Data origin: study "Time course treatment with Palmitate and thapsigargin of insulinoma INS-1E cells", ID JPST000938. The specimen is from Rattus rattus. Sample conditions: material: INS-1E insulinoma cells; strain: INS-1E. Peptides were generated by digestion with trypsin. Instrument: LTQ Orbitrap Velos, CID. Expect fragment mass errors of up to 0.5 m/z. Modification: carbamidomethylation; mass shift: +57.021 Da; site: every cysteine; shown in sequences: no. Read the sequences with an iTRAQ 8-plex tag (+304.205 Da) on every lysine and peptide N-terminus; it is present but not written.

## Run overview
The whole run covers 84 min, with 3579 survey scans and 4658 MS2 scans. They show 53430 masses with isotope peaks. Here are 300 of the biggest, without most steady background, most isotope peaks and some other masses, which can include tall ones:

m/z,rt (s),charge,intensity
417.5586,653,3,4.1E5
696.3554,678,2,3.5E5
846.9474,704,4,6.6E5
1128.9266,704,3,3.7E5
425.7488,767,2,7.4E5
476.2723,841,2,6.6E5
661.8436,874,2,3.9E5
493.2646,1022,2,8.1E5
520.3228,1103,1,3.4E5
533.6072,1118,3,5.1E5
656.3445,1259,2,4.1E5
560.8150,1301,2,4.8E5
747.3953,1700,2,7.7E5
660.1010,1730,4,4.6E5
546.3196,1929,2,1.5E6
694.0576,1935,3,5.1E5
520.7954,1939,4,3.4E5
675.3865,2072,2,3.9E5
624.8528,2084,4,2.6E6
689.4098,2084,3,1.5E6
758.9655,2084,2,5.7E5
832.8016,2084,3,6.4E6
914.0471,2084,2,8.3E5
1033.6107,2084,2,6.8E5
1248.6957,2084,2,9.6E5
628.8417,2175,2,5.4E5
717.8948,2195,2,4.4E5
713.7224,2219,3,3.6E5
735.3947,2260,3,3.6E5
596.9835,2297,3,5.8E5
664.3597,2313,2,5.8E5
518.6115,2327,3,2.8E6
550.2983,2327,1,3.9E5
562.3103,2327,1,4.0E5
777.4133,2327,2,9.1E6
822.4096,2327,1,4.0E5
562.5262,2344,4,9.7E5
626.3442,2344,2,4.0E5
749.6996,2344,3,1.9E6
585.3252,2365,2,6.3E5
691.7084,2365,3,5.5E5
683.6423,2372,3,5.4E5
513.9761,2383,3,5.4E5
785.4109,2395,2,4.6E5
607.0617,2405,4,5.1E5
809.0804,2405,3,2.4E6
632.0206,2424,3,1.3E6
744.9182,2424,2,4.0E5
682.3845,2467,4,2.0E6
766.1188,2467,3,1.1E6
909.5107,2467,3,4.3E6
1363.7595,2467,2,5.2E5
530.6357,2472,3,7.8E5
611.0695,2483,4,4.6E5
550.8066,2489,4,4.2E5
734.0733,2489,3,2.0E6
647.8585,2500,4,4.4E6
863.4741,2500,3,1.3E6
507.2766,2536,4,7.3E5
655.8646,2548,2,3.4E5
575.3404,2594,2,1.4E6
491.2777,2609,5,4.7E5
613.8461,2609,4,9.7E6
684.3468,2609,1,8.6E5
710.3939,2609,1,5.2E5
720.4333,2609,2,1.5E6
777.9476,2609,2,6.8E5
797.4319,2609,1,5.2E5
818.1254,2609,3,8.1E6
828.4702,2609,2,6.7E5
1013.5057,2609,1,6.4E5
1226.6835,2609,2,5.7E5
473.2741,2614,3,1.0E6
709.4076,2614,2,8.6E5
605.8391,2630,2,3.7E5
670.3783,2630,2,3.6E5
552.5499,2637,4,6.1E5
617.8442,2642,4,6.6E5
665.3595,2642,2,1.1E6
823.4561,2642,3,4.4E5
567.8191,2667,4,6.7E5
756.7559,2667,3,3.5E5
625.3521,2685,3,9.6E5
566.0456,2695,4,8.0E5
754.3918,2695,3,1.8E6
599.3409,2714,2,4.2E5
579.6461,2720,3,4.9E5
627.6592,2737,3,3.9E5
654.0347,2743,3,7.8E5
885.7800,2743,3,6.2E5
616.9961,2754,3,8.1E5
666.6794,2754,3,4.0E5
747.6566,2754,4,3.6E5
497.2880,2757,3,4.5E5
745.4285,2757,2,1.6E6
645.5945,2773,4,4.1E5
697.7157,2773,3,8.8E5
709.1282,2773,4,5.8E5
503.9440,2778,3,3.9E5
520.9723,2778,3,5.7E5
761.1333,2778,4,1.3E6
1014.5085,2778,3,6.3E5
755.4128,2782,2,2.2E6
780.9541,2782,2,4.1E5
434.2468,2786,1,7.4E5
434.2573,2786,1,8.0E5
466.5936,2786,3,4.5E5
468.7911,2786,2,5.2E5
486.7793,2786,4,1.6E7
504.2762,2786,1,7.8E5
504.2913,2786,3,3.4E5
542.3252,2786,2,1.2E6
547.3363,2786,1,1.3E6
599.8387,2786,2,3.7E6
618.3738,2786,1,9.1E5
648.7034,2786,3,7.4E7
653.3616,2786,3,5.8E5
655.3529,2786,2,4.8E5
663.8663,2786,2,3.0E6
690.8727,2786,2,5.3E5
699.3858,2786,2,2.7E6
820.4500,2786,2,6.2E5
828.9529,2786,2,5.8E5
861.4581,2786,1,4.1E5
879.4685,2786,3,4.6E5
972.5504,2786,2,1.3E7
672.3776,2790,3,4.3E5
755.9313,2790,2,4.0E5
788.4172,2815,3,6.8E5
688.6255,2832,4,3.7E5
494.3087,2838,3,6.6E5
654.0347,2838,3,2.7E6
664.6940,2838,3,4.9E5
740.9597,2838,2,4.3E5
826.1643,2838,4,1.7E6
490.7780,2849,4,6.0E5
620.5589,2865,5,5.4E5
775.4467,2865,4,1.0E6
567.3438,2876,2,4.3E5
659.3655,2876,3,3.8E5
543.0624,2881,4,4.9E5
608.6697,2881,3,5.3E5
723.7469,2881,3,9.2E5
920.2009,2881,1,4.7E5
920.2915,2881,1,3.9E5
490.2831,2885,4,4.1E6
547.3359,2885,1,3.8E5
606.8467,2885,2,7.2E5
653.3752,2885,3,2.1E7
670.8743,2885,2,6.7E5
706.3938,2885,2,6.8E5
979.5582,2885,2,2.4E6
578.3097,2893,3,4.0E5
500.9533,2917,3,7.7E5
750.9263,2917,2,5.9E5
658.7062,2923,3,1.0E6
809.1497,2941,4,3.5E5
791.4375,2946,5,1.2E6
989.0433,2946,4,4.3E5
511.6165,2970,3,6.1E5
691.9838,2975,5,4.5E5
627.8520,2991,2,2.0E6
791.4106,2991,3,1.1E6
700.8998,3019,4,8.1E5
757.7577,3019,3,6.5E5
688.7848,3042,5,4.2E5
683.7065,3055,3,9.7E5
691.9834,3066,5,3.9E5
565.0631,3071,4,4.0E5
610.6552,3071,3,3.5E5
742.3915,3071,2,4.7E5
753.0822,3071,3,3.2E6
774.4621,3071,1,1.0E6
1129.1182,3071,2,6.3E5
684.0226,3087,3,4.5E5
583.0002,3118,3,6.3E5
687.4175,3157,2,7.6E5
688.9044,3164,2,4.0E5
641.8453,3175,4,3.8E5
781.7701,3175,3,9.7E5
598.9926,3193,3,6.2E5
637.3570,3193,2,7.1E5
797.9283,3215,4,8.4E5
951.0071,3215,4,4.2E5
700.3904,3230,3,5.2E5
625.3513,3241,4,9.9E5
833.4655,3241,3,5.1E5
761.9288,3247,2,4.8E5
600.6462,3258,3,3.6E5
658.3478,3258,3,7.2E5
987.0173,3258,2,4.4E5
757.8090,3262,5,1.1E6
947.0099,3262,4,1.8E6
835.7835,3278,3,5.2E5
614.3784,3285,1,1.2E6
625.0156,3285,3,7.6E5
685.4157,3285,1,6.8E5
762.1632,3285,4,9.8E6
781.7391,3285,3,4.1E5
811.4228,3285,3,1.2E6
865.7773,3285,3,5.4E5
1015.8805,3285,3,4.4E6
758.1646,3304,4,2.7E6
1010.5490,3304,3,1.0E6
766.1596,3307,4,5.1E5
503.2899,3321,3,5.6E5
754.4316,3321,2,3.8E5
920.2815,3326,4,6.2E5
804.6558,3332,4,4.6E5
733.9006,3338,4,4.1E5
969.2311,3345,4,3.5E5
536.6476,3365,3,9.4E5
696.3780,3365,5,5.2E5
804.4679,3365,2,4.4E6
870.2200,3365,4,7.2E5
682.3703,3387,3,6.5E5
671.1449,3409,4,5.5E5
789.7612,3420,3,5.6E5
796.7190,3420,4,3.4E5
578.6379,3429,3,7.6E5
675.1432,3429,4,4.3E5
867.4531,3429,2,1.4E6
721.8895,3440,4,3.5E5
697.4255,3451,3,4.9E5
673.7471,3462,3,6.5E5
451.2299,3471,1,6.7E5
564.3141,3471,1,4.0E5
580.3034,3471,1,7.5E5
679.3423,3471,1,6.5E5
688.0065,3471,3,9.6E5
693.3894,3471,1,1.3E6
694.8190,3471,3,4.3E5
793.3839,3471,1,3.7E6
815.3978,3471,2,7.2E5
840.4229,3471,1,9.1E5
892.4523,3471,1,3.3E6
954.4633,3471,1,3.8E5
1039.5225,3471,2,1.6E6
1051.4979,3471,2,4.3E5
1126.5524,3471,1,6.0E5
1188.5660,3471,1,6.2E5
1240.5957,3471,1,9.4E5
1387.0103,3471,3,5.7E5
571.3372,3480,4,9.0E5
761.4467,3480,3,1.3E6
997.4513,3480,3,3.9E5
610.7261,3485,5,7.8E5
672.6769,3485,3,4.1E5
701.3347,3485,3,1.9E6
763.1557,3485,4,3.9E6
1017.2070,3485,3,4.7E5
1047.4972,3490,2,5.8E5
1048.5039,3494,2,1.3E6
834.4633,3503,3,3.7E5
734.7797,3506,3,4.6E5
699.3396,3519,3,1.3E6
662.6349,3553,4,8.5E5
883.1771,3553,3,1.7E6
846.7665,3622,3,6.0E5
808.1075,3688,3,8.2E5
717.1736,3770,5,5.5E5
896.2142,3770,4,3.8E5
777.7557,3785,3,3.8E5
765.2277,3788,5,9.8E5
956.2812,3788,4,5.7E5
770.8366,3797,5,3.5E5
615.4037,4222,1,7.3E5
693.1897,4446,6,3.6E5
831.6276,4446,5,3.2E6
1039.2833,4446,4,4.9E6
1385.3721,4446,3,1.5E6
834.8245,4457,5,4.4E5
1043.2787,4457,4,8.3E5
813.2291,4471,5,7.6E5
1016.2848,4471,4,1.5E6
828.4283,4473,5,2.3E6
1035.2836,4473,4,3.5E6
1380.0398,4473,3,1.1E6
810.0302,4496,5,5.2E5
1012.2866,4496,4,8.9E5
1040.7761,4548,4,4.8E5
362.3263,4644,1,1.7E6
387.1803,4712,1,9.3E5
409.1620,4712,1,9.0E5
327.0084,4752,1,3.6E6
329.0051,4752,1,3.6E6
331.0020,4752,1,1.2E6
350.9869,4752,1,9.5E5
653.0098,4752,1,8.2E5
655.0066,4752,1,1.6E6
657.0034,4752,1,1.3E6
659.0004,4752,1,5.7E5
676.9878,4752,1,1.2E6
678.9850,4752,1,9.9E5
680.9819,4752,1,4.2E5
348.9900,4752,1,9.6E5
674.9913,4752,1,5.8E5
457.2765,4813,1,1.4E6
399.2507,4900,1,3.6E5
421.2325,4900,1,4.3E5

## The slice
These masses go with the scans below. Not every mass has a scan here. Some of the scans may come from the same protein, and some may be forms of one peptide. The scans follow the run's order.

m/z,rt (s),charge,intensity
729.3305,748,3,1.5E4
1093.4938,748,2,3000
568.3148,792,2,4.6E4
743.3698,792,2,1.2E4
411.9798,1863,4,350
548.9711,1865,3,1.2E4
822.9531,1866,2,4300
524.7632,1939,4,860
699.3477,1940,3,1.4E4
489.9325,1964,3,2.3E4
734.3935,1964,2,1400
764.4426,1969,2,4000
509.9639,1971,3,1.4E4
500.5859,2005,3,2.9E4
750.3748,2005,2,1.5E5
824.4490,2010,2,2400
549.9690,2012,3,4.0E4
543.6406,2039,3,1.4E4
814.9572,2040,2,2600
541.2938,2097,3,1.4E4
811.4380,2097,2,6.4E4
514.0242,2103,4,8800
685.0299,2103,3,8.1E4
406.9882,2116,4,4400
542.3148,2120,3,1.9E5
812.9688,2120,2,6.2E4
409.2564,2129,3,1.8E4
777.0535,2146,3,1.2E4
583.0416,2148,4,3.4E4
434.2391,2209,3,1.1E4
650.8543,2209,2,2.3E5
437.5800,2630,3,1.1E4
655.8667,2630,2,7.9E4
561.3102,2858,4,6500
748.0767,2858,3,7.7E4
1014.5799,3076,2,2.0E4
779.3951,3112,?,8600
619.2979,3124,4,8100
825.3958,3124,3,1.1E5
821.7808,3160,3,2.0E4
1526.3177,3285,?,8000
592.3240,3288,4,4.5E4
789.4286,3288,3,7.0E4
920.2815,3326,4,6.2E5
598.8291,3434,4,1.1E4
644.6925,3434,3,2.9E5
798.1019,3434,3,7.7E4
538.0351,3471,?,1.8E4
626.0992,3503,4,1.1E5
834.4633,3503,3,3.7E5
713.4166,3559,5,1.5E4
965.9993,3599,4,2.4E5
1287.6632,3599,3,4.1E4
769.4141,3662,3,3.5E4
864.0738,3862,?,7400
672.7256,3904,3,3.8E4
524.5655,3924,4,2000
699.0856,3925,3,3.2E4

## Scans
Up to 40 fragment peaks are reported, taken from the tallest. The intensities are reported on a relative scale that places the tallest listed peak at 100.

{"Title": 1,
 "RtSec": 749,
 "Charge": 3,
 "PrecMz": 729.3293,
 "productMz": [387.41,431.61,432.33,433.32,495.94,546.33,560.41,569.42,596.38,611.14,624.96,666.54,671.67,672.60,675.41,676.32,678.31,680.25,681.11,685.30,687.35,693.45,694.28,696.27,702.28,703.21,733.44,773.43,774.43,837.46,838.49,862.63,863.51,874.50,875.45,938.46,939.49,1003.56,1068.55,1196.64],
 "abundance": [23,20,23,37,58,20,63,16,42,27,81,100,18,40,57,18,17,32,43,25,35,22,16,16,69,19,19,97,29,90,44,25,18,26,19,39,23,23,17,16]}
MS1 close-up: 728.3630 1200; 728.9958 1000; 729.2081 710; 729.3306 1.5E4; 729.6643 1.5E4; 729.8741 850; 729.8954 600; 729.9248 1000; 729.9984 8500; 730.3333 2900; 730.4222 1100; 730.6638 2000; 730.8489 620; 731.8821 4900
Fragment assignments:
b1	433.32
b5^2	495.94
b6^2	560.41
b2	596.38
b7^2	624.96
b8-H2O^2	666.54
b8^2	675.41
b3	733.44
y7	837.46
y7 isotope	838.49
y8	938.46
y8 isotope	939.49
y10	1196.64
Likeliest peptide: QYHEQEETPEM(ox)M(ox)AAR
ID confidence: confident
Other candidates: none found

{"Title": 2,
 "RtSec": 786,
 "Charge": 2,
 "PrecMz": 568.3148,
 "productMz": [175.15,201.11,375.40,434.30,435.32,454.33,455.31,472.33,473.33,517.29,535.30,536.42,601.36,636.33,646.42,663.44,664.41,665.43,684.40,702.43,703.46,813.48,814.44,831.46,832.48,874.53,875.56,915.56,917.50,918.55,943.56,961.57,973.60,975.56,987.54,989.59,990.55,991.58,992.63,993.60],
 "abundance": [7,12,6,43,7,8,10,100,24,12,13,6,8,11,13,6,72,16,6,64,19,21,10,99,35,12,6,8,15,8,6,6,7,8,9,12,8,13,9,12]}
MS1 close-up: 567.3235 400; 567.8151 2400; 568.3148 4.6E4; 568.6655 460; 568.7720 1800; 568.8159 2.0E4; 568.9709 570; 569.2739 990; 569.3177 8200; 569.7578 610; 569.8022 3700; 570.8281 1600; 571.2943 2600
Fragment assignments:
y1	175.15
y3	375.40
b1	434.30
b1 isotope	435.32
y4-H2O	454.33
y4-NH3	455.31
y4	472.33
y4 isotope	473.33
b2-H2O	517.29
b2	535.30
b2 isotope	536.42
y5	601.36
a3	636.33
b3-H2O	646.42
b3	664.41
b3 isotope	665.43
y6-H2O	684.40
y6	702.43
y6 isotope	703.46
b5	874.53
b5 isotope	875.56
b6-H2O	943.56
b6	961.57
Likeliest peptide: ETEPISR
ID confidence: confident
Other candidates: none found

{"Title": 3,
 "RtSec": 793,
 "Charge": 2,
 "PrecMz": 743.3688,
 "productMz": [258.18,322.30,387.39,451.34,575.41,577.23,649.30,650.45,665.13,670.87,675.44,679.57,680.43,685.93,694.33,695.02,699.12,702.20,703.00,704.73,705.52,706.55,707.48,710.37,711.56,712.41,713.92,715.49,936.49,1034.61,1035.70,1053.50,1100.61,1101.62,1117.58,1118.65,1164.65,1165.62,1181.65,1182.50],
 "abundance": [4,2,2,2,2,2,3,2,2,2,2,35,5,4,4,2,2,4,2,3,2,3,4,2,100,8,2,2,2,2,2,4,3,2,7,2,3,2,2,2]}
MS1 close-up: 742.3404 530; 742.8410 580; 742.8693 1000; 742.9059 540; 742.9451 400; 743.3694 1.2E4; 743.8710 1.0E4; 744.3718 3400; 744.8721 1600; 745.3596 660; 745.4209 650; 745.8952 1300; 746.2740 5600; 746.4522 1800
Fragment assignments:
y2	322.30
y3	451.34
y5	649.30
y8	1034.61
b6	1035.70
b7	1164.65
b7 isotope	1165.62
Likeliest peptide: M(ox)QQEVVEM(ox)R
ID confidence: fairly confident
Other candidates: none found

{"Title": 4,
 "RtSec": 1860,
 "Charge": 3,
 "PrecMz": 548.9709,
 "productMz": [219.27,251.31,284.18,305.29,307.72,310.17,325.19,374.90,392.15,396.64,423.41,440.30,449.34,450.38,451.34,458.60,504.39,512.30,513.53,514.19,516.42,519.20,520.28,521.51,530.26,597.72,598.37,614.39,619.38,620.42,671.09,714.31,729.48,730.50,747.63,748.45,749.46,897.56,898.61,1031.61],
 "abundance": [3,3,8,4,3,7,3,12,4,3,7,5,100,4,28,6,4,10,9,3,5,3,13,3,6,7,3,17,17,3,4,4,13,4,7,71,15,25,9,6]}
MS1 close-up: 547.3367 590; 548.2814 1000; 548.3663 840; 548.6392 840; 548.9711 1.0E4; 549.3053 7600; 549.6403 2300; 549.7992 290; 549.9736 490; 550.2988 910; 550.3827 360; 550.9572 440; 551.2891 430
Fragment assignments:
y2^2	307.72
b4^2	374.90
b5^2	423.41
y5-H2O^2	440.30
y5^2	449.34
y1	451.34
b7^2	516.42
b2	520.28
b8^2	597.72
y2	614.39
b3	619.38
b3 isotope	620.42
y3	729.48
b4	748.45
b4 isotope	749.46
y5	897.56
y5 isotope	898.61
b7	1031.61
Likeliest peptide: SQVEPADYK
ID confidence: confident
Other candidates: none found

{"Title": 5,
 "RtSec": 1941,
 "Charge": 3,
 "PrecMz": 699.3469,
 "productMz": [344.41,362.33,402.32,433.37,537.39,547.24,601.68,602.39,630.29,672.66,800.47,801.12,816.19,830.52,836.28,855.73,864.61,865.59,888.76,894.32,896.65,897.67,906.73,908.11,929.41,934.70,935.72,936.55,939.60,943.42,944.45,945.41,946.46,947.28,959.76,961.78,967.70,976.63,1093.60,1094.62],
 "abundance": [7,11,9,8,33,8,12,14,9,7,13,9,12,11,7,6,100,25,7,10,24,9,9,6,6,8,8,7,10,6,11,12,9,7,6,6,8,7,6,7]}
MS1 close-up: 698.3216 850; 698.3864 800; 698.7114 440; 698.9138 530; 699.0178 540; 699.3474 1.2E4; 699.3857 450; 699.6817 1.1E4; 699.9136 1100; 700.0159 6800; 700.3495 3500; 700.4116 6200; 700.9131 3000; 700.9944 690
Fragment assignments:
y5^2	344.41
b1	362.33
y3	402.32
b2	433.37
y9^2	537.39
b4	547.24
y10^2	601.68
y6	816.19
b7	894.32
y7	929.41
b16^2	961.78
Likeliest peptide: GAGGM(ox)AEESGLEREVQR
ID confidence: confident
Other candidates: none found

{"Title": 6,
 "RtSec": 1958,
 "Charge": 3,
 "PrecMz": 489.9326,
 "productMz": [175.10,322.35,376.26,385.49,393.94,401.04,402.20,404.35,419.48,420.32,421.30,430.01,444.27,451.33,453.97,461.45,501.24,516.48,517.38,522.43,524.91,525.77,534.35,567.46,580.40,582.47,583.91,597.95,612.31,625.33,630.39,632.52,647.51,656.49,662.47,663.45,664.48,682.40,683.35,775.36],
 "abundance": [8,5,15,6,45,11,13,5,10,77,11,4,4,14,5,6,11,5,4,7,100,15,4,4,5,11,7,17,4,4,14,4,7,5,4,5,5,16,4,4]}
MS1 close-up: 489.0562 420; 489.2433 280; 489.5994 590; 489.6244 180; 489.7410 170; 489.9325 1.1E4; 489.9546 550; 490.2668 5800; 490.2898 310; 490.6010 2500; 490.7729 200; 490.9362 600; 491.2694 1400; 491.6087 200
Fragment assignments:
y1	175.10
y6^2	393.94
y3	402.20
b4^2	419.48
b1	420.32
b1 isotope	421.30
y7^2	451.33
y4	501.24
y8^2	524.91
b2	567.46
b7^2	597.95
y5	630.39
b8^2	647.51
b3	682.40
b3 isotope	683.35
Likeliest peptide: DFDREVQVR
ID confidence: confident
Other candidates: none found

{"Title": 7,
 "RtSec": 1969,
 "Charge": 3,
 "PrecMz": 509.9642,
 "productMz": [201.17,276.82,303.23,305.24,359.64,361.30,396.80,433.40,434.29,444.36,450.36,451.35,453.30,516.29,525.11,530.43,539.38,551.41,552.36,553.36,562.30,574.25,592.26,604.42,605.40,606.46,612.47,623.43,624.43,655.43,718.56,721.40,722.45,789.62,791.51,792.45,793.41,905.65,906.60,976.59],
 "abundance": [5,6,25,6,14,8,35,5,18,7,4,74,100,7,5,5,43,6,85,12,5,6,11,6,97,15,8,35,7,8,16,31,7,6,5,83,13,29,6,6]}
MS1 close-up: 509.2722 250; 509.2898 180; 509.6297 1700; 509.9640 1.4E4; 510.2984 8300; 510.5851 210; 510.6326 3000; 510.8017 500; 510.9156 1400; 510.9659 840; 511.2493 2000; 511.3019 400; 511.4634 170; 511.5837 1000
Fragment assignments:
y2^2	276.82
b4^2	361.30
b5^2	396.80
y1-H2O	433.40
b1	434.29
b6-H2O^2	444.36
y1	451.35
b6^2	453.30
b8-H2O^2	530.43
b8^2	539.38
y2	552.36
y2 isotope	553.36
b3-H2O	574.25
b3	592.26
y3-H2O	605.40
y3-H2O isotope	606.46
y3	623.43
y3 isotope	624.43
y4-H2O	718.56
b4	721.40
b4 isotope	722.45
y5-H2O	789.62
b5	792.45
b5 isotope	793.41
b6	905.65
b6 isotope	906.60
b7	976.59
Likeliest peptide: ESAEALATK
ID confidence: confident
Other candidates: none found

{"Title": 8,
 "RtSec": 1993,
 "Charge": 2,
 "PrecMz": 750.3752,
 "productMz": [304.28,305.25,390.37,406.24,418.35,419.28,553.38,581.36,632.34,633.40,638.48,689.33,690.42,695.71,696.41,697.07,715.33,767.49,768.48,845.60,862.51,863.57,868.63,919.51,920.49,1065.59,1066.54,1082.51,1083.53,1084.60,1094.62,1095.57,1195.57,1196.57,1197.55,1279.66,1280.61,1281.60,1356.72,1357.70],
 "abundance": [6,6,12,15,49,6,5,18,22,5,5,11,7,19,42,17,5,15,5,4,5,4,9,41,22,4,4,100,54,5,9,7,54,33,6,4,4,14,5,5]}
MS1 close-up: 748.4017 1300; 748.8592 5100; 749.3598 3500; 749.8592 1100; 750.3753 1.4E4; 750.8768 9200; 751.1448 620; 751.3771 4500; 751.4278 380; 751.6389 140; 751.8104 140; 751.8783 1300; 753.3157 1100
Fragment assignments:
a1	390.37
y3	406.24
b1	418.35
b1 isotope	419.28
a2	553.38
b2	581.36
y5	632.34
y5 isotope	633.40
b3	638.48
y6-H2O	715.33
b4	767.49
b4 isotope	768.48
y7	862.51
b5	868.63
y8	919.51
y8 isotope	920.49
y9-NH3	1065.59
a7	1066.54
y9	1082.51
y9 isotope	1083.53
b7	1094.62
b7 isotope	1095.57
Likeliest peptide: IYGETPEACR
ID confidence: confident
Other candidates: none found

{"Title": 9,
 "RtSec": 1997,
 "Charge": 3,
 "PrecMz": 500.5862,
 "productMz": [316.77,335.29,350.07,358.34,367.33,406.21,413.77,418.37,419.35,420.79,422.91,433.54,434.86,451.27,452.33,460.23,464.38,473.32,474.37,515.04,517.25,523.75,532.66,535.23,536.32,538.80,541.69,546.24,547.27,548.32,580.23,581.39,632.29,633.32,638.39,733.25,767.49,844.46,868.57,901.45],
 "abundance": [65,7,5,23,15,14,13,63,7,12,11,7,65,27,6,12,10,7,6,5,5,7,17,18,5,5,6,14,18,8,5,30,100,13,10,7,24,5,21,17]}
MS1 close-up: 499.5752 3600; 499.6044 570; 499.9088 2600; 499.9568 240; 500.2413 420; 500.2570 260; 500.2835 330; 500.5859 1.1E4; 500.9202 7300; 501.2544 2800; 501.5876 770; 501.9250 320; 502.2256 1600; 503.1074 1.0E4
The same neutral mass as scan 8, in a different charge state and at about the same time. Shared peaks include that scan's b1, b2, b3, b4, b5, y3 and y5.
Fragment assignments:
y5^2	316.77
y2	335.29
y6-H2O^2	358.34
y6^2	367.33
y3	406.21
b1	418.37
b1 isotope	419.35
y7-H2O^2	422.91
b5^2	434.86
y8-H2O^2	451.27
y8^2	460.23
y4-H2O	517.25
y4	535.23
y4 isotope	536.32
b7-H2O^2	538.80
y9^2	541.69
b2	581.39
y5	632.29
y5 isotope	633.32
b3	638.39
y6	733.25
b4	767.49
y7-H2O	844.46
b5	868.57
Likeliest peptide: IYGETPEACR
ID confidence: confident
Other candidates: none found

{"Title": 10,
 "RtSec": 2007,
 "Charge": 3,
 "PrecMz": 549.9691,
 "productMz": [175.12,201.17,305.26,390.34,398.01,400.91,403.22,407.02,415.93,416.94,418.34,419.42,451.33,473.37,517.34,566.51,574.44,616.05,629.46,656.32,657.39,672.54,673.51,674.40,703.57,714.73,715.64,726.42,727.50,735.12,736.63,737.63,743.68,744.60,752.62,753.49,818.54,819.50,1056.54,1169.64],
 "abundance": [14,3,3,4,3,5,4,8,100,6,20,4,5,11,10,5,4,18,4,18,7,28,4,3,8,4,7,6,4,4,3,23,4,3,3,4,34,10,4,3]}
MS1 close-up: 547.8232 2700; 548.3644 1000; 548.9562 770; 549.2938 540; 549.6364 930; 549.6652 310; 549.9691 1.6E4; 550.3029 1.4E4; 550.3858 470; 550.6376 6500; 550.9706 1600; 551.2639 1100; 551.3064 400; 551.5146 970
Fragment assignments:
y1	175.12
a1	390.34
y3	403.22
y7-H2O^2	407.02
y7^2	415.93
b1	418.34
b1 isotope	419.42
y8^2	473.37
b2	517.34
y10^2	566.51
b3	574.44
y11^2	616.05
y5-NH3	629.46
b4	703.57
y6-NH3	726.42
b11^2	737.63
b5	818.54
b5 isotope	819.50
y9-H2O	1056.54
Likeliest peptide: IVGEDSPSRLDR
ID confidence: confident
Other candidates: none found

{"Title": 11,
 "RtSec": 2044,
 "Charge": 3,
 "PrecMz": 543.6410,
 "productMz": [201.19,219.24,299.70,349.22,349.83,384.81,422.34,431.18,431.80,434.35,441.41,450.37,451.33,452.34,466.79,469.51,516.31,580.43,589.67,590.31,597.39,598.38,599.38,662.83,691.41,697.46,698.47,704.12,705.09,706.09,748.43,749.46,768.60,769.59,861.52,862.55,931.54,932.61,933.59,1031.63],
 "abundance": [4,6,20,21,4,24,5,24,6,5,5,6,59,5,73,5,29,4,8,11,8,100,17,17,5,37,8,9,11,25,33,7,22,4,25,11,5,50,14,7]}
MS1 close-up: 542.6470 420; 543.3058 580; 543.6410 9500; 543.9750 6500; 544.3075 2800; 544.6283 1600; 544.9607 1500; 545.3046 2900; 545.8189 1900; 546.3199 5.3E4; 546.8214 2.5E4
Fragment assignments:
y2^2	299.70
y3^2	349.22
y4^2	384.81
b6-H2O^2	422.34
b6^2	431.18
y5^2	441.41
y1	451.33
y1 isotope	452.34
b7^2	466.79
b8^2	516.31
y2-H2O	580.43
y2	598.38
y2 isotope	599.38
b4	691.41
y3	697.46
y3 isotope	698.47
b5	748.43
b5 isotope	749.46
y4	768.60
y4 isotope	769.59
b6	861.52
b6 isotope	862.55
b7	932.61
b7 isotope	933.59
b8	1031.63
Likeliest peptide: EGEAGIAVM(ox)K
ID confidence: confident
Other candidates: none found

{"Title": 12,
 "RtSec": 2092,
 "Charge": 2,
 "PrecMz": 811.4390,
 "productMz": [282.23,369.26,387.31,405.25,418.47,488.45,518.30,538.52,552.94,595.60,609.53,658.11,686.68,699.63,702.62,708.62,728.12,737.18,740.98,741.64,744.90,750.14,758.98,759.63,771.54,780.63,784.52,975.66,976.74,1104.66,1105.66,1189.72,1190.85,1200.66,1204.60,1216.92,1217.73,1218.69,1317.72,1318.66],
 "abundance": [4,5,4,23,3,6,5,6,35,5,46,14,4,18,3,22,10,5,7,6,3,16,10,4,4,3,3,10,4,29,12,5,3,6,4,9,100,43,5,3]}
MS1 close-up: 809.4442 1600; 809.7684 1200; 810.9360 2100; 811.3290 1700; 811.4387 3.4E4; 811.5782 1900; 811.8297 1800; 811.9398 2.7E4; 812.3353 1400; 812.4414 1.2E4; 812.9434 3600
Fragment assignments:
y4-H2O	387.31
y4	405.25
b1	418.47
b6^2	488.45
y5	518.30
b7^2	552.94
b8^2	609.53
b9^2	658.11
b10-H2O^2	699.63
b3	702.62
b10^2	708.62
b11-H2O^2	750.14
b11^2	758.98
b4-H2O	771.54
b6	975.66
b6 isotope	976.74
b7	1104.66
b7 isotope	1105.66
a8	1189.72
b8-NH3	1200.66
y11	1204.60
b8	1217.73
b8 isotope	1218.69
Likeliest peptide: LRQSGEELPTTS
ID confidence: fairly confident
Other candidates: none found

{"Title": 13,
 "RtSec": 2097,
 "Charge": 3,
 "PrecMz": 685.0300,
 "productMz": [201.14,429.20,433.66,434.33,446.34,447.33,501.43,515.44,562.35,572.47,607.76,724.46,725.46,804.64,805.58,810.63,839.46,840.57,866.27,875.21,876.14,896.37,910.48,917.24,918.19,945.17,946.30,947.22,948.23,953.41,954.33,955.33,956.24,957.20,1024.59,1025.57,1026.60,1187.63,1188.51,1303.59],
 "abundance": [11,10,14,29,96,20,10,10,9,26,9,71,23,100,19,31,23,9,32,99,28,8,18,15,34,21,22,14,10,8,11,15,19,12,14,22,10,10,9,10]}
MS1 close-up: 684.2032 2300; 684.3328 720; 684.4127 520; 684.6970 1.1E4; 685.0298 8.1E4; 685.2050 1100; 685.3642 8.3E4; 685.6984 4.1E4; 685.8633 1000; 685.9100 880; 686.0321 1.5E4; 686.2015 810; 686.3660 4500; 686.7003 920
Fragment assignments:
b1	434.33
y4	446.34
y4 isotope	447.33
b3^2	515.44
b4^2	572.47
y6	724.46
y6 isotope	725.46
b8^2	804.64
y11^2	810.63
y7	839.46
y7 isotope	840.57
b10-NH3^2	896.37
y8	910.48
y9	1024.59
y10	1187.63
y10 isotope	1188.51
Likeliest peptide: EKYNADYDLSAR
ID confidence: confident
Other candidates: none found

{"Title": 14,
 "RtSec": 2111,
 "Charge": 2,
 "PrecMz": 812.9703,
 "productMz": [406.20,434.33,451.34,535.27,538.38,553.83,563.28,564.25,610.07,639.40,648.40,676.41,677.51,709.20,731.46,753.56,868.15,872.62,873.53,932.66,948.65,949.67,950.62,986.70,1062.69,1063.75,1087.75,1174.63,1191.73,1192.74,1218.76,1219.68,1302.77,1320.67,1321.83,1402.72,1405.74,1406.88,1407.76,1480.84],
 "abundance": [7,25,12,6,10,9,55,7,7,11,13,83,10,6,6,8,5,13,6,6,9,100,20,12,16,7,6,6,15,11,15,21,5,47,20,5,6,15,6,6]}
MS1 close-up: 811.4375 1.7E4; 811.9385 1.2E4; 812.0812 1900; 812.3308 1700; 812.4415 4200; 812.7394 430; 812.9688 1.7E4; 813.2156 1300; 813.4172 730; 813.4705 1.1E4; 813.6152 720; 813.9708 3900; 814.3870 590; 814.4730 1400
Fragment assignments:
a1	406.20
b1	434.33
y1	451.34
a2	535.27
y2	538.38
b2	563.28
b2 isotope	564.25
y3	639.40
a3	648.40
b3	676.41
b3 isotope	677.51
y4	753.56
b5	872.62
b5 isotope	873.53
y6-NH3	932.66
y6	949.67
y6 isotope	950.62
b6	986.70
y7	1062.69
y7 isotope	1063.75
b7	1087.75
b8	1174.63
y8	1191.73
y8 isotope	1192.74
Likeliest peptide: EELPVNTSK
ID confidence: confident
Other candidates: none found

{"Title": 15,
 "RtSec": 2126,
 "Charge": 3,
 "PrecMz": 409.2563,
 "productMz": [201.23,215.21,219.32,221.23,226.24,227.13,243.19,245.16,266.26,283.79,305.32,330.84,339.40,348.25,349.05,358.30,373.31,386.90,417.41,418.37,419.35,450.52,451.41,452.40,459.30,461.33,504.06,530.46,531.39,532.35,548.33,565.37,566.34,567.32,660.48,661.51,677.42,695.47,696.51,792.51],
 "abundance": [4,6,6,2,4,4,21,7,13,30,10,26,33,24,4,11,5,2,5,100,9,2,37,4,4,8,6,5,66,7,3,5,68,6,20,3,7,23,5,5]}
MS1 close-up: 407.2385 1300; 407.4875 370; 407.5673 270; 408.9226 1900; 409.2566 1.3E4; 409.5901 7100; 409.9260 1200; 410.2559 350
Fragment assignments:
y2-NH3	305.32
y5^2	348.25
b1	418.37
b2	531.39
y5	695.47
y5 isotope	696.51
Likeliest peptide: LLYLPFR
ID confidence: fairly confident
Other candidates: none found

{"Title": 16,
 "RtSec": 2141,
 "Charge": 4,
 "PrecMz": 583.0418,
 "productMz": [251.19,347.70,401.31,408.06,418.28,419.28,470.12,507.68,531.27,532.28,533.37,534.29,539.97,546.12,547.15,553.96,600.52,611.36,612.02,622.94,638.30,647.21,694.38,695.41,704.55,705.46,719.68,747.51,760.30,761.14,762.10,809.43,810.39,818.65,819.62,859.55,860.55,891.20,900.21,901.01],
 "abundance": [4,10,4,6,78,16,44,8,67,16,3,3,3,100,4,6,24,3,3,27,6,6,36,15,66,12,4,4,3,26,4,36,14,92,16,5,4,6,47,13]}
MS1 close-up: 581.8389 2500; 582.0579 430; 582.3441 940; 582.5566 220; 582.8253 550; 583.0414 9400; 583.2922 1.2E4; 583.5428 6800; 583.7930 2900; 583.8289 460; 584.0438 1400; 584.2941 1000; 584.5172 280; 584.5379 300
Fragment assignments:
y5^2	347.70
y3-NH3	401.31
y3	418.28
y3 isotope	419.28
b9^3	470.12
b10^3	507.68
y4	531.27
y4 isotope	532.28
b6^2	553.96
b12^3 or b2-NH3	600.52
b7^2	611.36
b8^2	647.21
y5	694.38
y5 isotope	695.41
b9^2	704.55
b10^2	761.14
y6	809.43
y6 isotope	810.39
b11^2	818.65
b4-H2O	859.55
b12^2	900.21
Likeliest peptide: RRPYNDDADIDYINER
ID confidence: confident
Other candidates: none found

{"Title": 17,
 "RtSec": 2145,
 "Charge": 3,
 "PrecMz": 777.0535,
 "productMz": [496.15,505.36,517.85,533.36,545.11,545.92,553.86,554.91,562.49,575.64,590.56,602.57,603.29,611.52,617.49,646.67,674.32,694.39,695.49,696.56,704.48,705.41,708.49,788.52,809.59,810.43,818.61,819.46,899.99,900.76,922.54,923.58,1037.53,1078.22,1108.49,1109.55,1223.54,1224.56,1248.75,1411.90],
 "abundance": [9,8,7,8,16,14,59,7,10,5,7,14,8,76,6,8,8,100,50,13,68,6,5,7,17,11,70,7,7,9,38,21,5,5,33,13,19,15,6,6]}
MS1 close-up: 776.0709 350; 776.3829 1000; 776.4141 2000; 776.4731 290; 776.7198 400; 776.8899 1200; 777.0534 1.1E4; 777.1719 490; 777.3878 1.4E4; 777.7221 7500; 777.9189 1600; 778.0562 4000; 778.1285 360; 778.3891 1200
The same neutral mass as scan 16, at another charge and at about the same time. Shared peaks include scan 16's b6^2, b7^2, b9^2, b11^2, b12^2 and y5.
Fragment assignments:
b5^2	496.15
b6^2	553.86
y10-H2O^2	603.29
b7^2	611.52
b2	617.49
y5	694.39
y5 isotope	695.49
b9^2	704.48
b11-H2O^2 or y6	809.59
b11^2	818.61
b12^2	899.99
y7	922.54
y7 isotope	923.58
y8	1037.53
b15^2	1078.22
y9	1108.49
y9 isotope	1109.55
y10	1223.54
y10 isotope	1224.56
Likeliest peptide: RRPYNDDADIDYINER
ID confidence: confident
Other candidates: none found

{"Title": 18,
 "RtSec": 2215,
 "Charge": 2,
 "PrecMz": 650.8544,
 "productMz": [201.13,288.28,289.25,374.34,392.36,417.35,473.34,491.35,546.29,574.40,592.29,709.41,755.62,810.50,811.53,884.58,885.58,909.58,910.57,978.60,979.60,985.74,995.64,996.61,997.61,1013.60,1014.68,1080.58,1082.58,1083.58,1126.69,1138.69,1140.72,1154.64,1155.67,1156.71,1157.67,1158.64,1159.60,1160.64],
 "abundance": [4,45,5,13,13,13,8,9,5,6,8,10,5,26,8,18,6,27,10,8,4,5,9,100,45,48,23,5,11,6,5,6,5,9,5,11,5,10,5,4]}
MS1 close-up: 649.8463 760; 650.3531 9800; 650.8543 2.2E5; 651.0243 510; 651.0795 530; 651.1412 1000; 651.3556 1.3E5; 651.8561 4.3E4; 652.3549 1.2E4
Fragment assignments:
y2	288.28
b1	392.36
y3	417.35
b2-H2O	473.34
b2	491.35
y4	546.29
b3-H2O	574.40
y5	709.41
b4	755.62
y6	810.50
y6 isotope	811.53
b5	884.58
b5 isotope	885.58
y7	909.58
y7 isotope	910.57
b6-H2O	995.64
b6	1013.60
b6 isotope	1014.68
b7	1126.69
Likeliest peptide: SVTYEELR
ID confidence: confident
Other candidates: none found

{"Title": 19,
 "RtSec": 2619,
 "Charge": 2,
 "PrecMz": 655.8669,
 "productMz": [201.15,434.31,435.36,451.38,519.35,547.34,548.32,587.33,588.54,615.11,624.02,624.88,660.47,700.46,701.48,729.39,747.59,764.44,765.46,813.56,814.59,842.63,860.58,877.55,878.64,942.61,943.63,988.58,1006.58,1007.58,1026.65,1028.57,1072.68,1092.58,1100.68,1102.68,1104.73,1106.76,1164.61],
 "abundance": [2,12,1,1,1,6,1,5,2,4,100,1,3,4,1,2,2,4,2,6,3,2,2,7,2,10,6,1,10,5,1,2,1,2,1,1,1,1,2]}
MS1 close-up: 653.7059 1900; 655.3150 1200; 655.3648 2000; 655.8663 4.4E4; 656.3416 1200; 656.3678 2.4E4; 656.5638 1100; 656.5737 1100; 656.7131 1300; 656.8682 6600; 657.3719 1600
Fragment assignments:
b1	434.31
b1 isotope	435.36
b3	660.47
b4-H2O	729.39
y6	764.44
y6 isotope	765.46
y7	877.55
y7 isotope	878.64
b6	1007.58
Likeliest peptide: EIISLM(ox)ER
ID confidence: confident
Other candidates: none found

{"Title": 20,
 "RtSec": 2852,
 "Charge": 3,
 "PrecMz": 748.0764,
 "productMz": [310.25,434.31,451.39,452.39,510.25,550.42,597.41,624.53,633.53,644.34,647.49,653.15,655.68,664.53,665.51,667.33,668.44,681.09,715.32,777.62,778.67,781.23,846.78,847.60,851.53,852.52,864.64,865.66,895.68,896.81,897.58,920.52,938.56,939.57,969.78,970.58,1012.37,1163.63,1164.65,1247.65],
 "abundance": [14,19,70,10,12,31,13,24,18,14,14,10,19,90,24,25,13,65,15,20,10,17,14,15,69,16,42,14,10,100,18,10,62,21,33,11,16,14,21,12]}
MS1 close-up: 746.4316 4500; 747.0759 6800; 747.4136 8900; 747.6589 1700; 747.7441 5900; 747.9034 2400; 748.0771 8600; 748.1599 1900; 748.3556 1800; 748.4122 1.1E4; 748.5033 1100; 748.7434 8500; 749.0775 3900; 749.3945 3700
Fragment assignments:
b1	434.31
y1	451.39
y1 isotope	452.39
y2	550.42
b9-H2O^2	624.53
b9^2	633.53
y3-NH3	647.49
y9^2	653.15
y3	664.53
y3 isotope	665.51
b10-H2O^2	681.09
y4	777.62
y4 isotope	778.67
b12-H2O^2	781.23
b5	851.53
b5 isotope	852.52
y5	864.64
y5 isotope	865.66
b14^2	896.81
b6-H2O	920.52
b6	938.56
b6 isotope	939.57
b8	1164.65
b9-H2O	1247.65
Likeliest peptide: EGCTVSPETISLNVK
ID confidence: confident
Other candidates: none found

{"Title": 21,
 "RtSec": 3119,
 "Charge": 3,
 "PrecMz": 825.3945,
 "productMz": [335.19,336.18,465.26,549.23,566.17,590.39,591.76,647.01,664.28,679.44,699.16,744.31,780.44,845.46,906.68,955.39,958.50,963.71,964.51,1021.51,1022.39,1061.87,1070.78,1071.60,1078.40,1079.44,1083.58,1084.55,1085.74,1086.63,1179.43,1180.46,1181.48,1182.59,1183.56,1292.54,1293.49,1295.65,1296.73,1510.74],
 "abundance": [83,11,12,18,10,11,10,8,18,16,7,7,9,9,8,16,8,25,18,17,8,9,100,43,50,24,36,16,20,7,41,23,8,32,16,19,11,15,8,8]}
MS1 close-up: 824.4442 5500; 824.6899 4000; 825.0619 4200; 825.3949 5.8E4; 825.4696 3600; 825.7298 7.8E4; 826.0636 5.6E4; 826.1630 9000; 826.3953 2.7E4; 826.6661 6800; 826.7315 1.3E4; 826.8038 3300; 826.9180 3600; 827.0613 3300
Fragment assignments:
y2	335.19
b1	465.26
y4	549.23
b2	566.17
y10^2	590.39
b7^2	591.76
y11^2	647.01
y5	664.28
b3	679.44
b9^2	699.16
a4	780.44
b5 or y16^2	955.39
b14^2	963.71
y8	1021.51
y8 isotope	1022.39
b16^2	1070.78
y9	1078.40
y9 isotope	1079.44
b6	1083.58
b6 isotope	1084.55
y10	1179.43
y10 isotope	1180.46
b7	1182.59
b7 isotope	1183.56
y11	1292.54
y11 isotope	1293.49
b8	1295.65
b8 isotope	1296.73
b11	1510.74
Likeliest peptide: CTLEFQVITGGHYDVDCR
ID confidence: confident
Other candidates: none found

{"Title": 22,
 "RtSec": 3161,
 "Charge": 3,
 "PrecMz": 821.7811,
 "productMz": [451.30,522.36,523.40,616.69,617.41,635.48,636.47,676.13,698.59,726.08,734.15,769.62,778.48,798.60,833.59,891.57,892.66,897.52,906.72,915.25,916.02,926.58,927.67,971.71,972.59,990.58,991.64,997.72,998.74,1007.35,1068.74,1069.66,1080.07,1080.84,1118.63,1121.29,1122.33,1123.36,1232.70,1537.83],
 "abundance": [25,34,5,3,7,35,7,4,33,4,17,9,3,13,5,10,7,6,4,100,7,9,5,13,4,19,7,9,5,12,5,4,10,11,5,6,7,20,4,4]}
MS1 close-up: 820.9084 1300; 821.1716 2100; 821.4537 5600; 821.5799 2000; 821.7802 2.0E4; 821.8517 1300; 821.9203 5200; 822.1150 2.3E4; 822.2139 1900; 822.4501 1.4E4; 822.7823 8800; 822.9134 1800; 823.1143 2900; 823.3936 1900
Fragment assignments:
y1	451.30
y2	522.36
y2 isotope	523.40
y3	635.48
y3 isotope	636.47
b9^2	698.59
b10^2	734.15
b11^2	769.62
b4	778.48
y4	798.60
b12^2	833.59
b5	891.57
b5 isotope	892.66
b13^2	915.25
y5	926.58
y5 isotope	927.67
b14^2	971.71
b6	990.58
b6 isotope	991.64
y6	997.72
y6 isotope	998.74
b15^2	1007.35
y7	1068.74
y7 isotope	1069.66
b7	1118.63
b8	1232.70
b11	1537.83
Likeliest peptide: EENTLVQNYAAQYIAK
ID confidence: confident
Other candidates: none found

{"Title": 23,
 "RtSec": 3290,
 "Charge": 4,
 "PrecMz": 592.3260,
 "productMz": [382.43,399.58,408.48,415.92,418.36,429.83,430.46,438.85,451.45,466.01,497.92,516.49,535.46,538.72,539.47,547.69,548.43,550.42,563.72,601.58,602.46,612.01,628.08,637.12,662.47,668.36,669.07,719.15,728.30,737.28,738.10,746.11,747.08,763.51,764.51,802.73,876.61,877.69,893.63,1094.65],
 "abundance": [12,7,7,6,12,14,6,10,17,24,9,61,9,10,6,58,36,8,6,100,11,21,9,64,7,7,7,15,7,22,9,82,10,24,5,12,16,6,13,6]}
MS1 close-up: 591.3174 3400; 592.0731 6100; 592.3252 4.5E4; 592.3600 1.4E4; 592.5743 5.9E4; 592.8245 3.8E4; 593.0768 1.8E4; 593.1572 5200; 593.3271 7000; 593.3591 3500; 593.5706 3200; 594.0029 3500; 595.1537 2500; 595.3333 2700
Fragment assignments:
y7^3 or b4^2	382.43
y4^2	408.48
b1	418.36
b5^2	438.85
y1	451.45
y5^2	466.01
y10^3	497.92
y6^2	516.49
y11^3	535.46
y2	550.42
y8^2	601.58
b8^2	612.01
y9-H2O^2	628.08
y9^2	637.12
b3	662.47
b9^2	668.36
b10^2	719.15
y10^2	746.11
b4	763.51
b4 isotope	764.51
y11^2	802.73
b5	876.61
b5 isotope	877.69
b6	1094.65
Likeliest peptide: LEDTLW(diox)AGLTDQHVK
ID confidence: fairly confident
Other candidates: none found

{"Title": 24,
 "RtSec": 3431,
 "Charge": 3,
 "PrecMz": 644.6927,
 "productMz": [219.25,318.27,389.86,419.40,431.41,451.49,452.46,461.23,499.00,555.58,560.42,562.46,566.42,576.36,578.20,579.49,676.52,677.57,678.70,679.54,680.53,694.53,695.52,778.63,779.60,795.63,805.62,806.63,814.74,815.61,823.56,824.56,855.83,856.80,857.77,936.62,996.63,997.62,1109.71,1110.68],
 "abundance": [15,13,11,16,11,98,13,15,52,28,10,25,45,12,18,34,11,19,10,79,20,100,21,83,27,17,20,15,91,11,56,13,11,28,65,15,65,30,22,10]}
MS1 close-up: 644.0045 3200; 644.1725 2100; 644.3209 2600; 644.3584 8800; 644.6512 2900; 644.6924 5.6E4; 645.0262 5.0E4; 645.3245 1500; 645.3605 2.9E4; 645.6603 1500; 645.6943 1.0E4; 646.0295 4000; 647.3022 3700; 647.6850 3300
Fragment assignments:
b4^2	389.86
b1	419.40
y1	451.49
y1 isotope	452.46
b5^2	499.00
b6^2	555.58
y2-NH3	562.46
b2	566.42
y6^2	578.20
y2	579.49
y3-H2O	676.52
b8^2 or y3-NH3	677.57
b3	679.54
b3 isotope	680.53
y3	694.53
y3 isotope	695.52
b4	778.63
b4 isotope	779.60
y4-H2O	805.62
y4	823.56
y4 isotope	824.56
y5	936.62
b5	996.63
b5 isotope	997.62
b6	1109.71
b6 isotope	1110.68
Likeliest peptide: NFIVW(diox)LEDQK
ID confidence: fairly confident
Other candidates: none found

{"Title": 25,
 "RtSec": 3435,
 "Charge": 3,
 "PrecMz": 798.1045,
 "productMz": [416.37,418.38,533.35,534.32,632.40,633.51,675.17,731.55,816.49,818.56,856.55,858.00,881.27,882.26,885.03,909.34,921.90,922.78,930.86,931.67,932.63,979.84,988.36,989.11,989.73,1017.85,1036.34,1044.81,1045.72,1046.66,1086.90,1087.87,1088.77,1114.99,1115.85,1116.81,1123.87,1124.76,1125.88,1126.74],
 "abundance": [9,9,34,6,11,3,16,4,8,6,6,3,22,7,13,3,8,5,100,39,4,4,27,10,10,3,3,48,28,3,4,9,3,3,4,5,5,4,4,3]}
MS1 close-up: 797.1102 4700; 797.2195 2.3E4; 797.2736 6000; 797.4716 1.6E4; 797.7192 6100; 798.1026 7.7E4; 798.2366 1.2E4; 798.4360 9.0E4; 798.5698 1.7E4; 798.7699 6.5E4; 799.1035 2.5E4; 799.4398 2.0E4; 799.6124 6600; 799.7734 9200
Fragment assignments:
y4	416.37
b1	418.38
b2	533.35
b2 isotope	534.32
b3	632.40
b3 isotope	633.51
b9^2	675.17
y7	818.56
y15^2	881.27
y16-H2O^2 or y16-NH3^2	921.90
y16^2	930.86
y17^2	988.36
b14^2	989.11
b15^2	1017.85
y9	1044.81
y9 isotope	1045.72
Likeliest peptide: IDVPANRYDLLCLEGLAR
ID confidence: fairly confident
Other candidates: none found

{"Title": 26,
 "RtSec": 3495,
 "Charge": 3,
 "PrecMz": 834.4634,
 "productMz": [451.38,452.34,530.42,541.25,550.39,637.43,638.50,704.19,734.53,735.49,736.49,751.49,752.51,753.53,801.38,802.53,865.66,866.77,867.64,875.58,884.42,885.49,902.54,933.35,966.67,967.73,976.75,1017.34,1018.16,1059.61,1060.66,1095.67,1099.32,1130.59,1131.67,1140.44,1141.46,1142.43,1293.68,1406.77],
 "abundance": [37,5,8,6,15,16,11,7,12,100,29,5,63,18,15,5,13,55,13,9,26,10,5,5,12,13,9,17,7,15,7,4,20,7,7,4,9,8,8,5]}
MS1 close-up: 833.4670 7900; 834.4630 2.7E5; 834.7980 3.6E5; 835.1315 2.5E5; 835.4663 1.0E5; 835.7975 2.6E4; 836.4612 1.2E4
Fragment assignments:
y1	451.38
y1 isotope	452.34
b7^2	530.42
y2	550.39
y3	637.43
b10^2	704.19
y4-H2O	734.53
b4	735.49
b4 isotope	736.49
y4	752.51
y4 isotope	753.53
y5	865.66
b13-H2O^2	866.77
y13^2	884.42
y6	966.67
b15-H2O^2	967.73
b15^2	976.75
b16-H2O^2	1017.34
b7	1059.61
b7 isotope	1060.66
y7	1095.67
b9	1293.68
b10	1406.77
Likeliest peptide: LM(ox)AVPNLSM(ox)LETIDSVK
ID confidence: confident
Other candidates: none found

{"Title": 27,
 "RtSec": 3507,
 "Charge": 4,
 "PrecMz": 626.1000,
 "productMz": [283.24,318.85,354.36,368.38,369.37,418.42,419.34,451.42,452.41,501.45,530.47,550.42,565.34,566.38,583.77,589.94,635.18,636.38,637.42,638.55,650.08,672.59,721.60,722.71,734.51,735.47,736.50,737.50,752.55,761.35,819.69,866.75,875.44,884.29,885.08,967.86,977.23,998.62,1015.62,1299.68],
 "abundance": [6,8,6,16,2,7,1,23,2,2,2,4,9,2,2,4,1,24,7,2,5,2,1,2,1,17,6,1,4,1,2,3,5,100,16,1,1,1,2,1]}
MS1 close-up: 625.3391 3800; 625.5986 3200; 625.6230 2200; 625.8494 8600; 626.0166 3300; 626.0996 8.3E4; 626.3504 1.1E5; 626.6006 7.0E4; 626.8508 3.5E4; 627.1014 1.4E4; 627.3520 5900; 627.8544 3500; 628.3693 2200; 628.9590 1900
Same neutral mass as scan 26, in a different charge state and at about the same time. The peaks in common include scan 26's b4, y1, y2, y4 and y13^2.
Fragment assignments:
b2^2	283.24
b3^2	318.85
b4^2	368.38
b1	418.42
b1 isotope	419.34
y1	451.42
y1 isotope	452.41
y2	550.42
b2	565.34
b2 isotope	566.38
b3	636.38
b4	735.47
b4 isotope	736.50
y4	752.55
y13^2	884.29
Likeliest peptide: LM(ox)AVPNLSM(ox)LETIDSVK
ID confidence: confident
Other candidates: none found

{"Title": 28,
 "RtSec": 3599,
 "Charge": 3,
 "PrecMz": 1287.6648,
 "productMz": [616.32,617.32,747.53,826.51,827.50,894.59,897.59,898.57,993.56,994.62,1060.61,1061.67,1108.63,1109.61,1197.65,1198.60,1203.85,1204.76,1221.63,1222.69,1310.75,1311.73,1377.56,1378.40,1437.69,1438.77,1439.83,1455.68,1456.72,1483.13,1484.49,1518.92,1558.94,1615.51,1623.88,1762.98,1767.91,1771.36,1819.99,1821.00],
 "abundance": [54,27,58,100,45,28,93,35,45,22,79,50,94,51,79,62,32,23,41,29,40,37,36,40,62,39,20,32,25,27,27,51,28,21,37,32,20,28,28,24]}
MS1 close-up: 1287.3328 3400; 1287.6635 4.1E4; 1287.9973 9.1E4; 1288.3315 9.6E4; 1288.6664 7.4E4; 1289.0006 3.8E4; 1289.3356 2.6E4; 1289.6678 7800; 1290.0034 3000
Fragment assignments:
y5	616.32
y5 isotope	617.32
b4	747.53
y7	826.51
y7 isotope	827.50
b5	894.59
y8	897.59
y8 isotope	898.57
b6	993.56
b6 isotope	994.62
y9	1060.61
y9 isotope	1061.67
b7	1108.63
b7 isotope	1109.61
y10	1197.65
y10 isotope	1198.60
y23^2	1203.85
b8	1221.63
b8 isotope	1222.69
y11	1310.75
y11 isotope	1311.73
y26^2	1377.56
b10	1455.68
b10 isotope	1456.72
b25^2	1483.13
y28^2	1484.49
y30^2	1615.51
y16	1762.98
y17	1819.99
y17 isotope	1821.00
Likeliest peptide: QQADFVDLSFPTISSTGPNGAIIHYAPIPETNR
ID confidence: fairly confident
Other candidates: none found

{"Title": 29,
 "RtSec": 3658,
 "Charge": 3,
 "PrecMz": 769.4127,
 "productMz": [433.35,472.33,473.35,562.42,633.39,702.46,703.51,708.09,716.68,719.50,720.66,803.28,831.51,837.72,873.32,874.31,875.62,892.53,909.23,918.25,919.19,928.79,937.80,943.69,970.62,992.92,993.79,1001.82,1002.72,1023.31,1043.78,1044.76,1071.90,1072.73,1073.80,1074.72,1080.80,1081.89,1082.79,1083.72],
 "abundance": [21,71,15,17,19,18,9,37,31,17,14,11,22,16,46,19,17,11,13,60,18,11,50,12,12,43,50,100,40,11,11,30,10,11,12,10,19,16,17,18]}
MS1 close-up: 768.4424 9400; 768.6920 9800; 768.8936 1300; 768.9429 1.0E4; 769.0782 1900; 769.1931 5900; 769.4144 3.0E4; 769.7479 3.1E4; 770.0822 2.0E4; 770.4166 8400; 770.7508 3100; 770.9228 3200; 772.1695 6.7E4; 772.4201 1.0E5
Fragment assignments:
b1	433.35
y4	472.33
y4 isotope	473.35
b2	562.42
b3	633.39
y6	702.46
y6 isotope	703.51
y11^2	716.68
b10^2	803.28
y7	831.51
y13^2	837.72
y14^2	873.32
b5	875.62
b12-H2O^2	909.23
b12^2	918.25
y15^2	937.80
b14^2	1023.31
Likeliest peptide: QEALEW(diox)LLRETEPISR
ID confidence: fairly confident
Other candidates: none found

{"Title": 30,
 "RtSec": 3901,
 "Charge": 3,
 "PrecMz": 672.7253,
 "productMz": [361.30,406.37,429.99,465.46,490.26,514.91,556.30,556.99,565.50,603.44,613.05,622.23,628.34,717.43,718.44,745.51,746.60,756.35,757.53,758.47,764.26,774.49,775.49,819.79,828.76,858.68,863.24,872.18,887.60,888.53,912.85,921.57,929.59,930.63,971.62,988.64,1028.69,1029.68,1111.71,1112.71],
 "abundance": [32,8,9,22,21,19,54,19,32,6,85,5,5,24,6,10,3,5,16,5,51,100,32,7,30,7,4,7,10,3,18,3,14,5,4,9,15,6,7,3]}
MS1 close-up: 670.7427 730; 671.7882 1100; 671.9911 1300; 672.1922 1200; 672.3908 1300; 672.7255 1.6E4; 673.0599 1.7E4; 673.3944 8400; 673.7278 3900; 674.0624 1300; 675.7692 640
Fragment assignments:
y3	361.30
b1	406.37
b5^2	429.99
b6^2	465.46
y4	490.26
b7^2	514.91
b8-H2O^2	556.30
b8^2	565.50
y5	603.44
b9-H2O^2	613.05
b9^2	622.23
y6	717.43
y6 isotope	718.44
b4	745.51
b4 isotope	746.60
y14^2	757.53
b12^2	764.26
y7	774.49
y7 isotope	775.49
b13^2	828.76
b5	858.68
b14-H2O^2	863.24
b14^2	872.18
y8	887.60
y8 isotope	888.53
b15-H2O^2	912.85
b15^2	921.57
b6	929.59
b6 isotope	930.63
y9-NH3	971.62
y9	988.64
b7	1028.69
b7 isotope	1029.68
b8-H2O	1111.71
b8-H2O isotope	1112.71
Likeliest peptide: TPLELAVTLGNLESVR
ID confidence: confident
Other candidates: none found

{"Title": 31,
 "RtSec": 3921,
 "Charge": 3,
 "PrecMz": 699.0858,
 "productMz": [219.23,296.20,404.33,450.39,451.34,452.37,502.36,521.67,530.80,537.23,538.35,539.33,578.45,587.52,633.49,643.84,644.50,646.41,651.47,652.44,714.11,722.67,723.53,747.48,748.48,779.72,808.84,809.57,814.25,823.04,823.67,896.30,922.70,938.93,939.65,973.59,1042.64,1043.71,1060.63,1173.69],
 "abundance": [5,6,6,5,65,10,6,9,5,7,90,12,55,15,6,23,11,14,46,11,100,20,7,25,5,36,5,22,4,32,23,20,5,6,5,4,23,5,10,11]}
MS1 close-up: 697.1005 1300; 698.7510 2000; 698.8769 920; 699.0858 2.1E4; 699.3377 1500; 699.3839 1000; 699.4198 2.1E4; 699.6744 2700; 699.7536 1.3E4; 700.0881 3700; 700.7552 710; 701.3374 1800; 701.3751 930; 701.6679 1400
Fragment assignments:
b1	404.33
y1	451.34
y1 isotope	452.37
b7^2	530.80
y2	538.35
y2 isotope	539.33
b8-H2O^2	578.45
b8^2	587.52
y3-H2O	633.49
b9^2	643.84
b3	646.41
y3	651.47
y3 isotope	652.44
b11-H2O^2	714.11
y4 or b11^2	722.67
b4	747.48
b4 isotope	748.48
b12^2	779.72
y5	809.57
b13^2	823.04
y6	922.70
b6	973.59
b7-H2O	1042.64
b7-H2O isotope	1043.71
b7	1060.63
b8	1173.69
Likeliest peptide: VEITPESILSALSK
ID confidence: confident
Other candidates: none found

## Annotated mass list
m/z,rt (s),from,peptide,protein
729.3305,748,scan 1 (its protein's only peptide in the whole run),QYHEQEETPEM(ox)M(ox)AAR,Eps8 (rests on one peptide)
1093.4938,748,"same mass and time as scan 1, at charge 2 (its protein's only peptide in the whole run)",QYHEQEETPEM(ox)M(ox)AAR,Eps8 (rests on one peptide)
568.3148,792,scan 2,ETEPISR,Xpnpep1
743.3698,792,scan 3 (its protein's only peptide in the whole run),M(ox)QQEVVEM(ox)R,Tpx2 (rests on one peptide)
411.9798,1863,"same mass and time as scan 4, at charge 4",SQVEPADYK,Pitpnb
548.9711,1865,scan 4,SQVEPADYK,Pitpnb
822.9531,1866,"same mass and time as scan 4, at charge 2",SQVEPADYK,Pitpnb
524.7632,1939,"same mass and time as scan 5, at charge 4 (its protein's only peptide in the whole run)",GAGGM(ox)AEESGLEREVQR,Fchsd1 (rests on one peptide)
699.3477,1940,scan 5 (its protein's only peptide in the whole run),GAGGM(ox)AEESGLEREVQR,Fchsd1 (rests on one peptide)
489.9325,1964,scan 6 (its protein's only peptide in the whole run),DFDREVQVR,Cdca8 (rests on one peptide)
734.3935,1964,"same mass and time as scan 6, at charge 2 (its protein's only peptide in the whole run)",DFDREVQVR,Cdca8 (rests on one peptide)
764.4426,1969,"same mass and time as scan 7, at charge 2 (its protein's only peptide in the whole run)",ESAEALATK,Shtn1 (rests on one peptide)
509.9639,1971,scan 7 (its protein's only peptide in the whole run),ESAEALATK,Shtn1 (rests on one peptide)
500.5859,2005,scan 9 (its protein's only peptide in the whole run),IYGETPEACR,Fxr2 (rests on one peptide)
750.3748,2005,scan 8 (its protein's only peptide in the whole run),IYGETPEACR,Fxr2 (rests on one peptide)
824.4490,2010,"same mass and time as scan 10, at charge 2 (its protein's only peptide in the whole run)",IVGEDSPSRLDR,Ncor2 (rests on one peptide)
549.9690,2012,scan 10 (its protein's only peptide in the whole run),IVGEDSPSRLDR,Ncor2 (rests on one peptide)
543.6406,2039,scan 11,EGEAGIAVM(ox)K,Eci1
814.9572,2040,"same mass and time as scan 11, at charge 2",EGEAGIAVM(ox)K,Eci1
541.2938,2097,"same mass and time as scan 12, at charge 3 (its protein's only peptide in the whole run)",LRQSGEELPTTS,Spag7 (rests on one peptide)
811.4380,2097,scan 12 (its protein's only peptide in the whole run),LRQSGEELPTTS,Spag7 (rests on one peptide)
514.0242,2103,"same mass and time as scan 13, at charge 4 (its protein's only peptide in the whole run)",EKYNADYDLSAR,Mtx1 (rests on one peptide)
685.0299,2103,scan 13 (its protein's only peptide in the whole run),EKYNADYDLSAR,Mtx1 (rests on one peptide)
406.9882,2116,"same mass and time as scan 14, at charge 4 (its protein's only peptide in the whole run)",EELPVNTSK,Mtdh (rests on one peptide)
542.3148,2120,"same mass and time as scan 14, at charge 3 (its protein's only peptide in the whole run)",EELPVNTSK,Mtdh (rests on one peptide)
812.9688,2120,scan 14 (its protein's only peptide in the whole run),EELPVNTSK,Mtdh (rests on one peptide)
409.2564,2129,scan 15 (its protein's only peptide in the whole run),LLYLPFR,Acp3 (rests on one peptide)
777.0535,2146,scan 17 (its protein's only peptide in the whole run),RRPYNDDADIDYINER,Syf2 (rests on one peptide)
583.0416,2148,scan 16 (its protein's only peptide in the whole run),RRPYNDDADIDYINER,Syf2 (rests on one peptide)
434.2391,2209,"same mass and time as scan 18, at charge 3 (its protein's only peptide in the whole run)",SVTYEELR,Ociad1 (rests on one peptide)
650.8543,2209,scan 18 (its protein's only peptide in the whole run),SVTYEELR,Ociad1 (rests on one peptide)
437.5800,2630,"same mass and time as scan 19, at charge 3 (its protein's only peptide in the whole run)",EIISLM(ox)ER,Ripk1 (rests on one peptide)
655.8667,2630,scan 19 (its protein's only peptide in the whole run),EIISLM(ox)ER,Ripk1 (rests on one peptide)
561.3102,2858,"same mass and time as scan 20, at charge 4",EGCTVSPETISLNVK,Opa1
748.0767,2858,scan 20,EGCTVSPETISLNVK,Opa1
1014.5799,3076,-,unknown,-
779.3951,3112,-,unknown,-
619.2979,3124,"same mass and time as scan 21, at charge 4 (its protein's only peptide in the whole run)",CTLEFQVITGGHYDVDCR,Tmed7 (rests on one peptide)
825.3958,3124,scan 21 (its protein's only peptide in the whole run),CTLEFQVITGGHYDVDCR,Tmed7 (rests on one peptide)
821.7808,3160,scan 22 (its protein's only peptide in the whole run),EENTLVQNYAAQYIAK,Btaf1 (rests on one peptide)
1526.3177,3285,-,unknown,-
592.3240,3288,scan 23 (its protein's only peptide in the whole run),LEDTLW(diox)AGLTDQHVK,Acaa2 (rests on one peptide)
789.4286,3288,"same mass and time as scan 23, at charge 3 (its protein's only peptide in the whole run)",LEDTLW(diox)AGLTDQHVK,Acaa2 (rests on one peptide)
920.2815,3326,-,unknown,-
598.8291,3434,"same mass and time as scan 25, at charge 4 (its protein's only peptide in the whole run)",IDVPANRYDLLCLEGLAR,Farsb (rests on one peptide)
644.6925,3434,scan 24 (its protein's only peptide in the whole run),NFIVW(diox)LEDQK,Rtraf (rests on one peptide)
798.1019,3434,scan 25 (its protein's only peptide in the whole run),IDVPANRYDLLCLEGLAR,Farsb (rests on one peptide)
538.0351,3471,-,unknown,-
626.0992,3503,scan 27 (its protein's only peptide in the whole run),LM(ox)AVPNLSM(ox)LETIDSVK,Plpbp (rests on one peptide)
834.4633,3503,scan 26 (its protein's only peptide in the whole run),LM(ox)AVPNLSM(ox)LETIDSVK,Plpbp (rests on one peptide)
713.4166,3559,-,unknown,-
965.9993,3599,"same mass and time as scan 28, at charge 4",QQADFVDLSFPTISSTGPNGAIIHYAPIPETNR,Xpnpep1
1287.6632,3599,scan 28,QQADFVDLSFPTISSTGPNGAIIHYAPIPETNR,Xpnpep1
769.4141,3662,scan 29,QEALEW(diox)LLRETEPISR,Xpnpep1
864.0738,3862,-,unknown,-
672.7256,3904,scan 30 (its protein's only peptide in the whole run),TPLELAVTLGNLESVR,Ankrd13d (rests on one peptide)
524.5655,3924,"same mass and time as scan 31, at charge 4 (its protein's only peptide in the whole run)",VEITPESILSALSK,Rprd2 (rests on one peptide)
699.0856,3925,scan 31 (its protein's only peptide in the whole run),VEITPESILSALSK,Rprd2 (rests on one peptide)

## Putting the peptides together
- Scans 2, 28 and 29: 3 peptides of Xaa-Pro aminopeptidase 1 (Xpnpep1, O54975, Rattus norvegicus). These scans cover residues 372-404 and 606-621 of its 623 residues.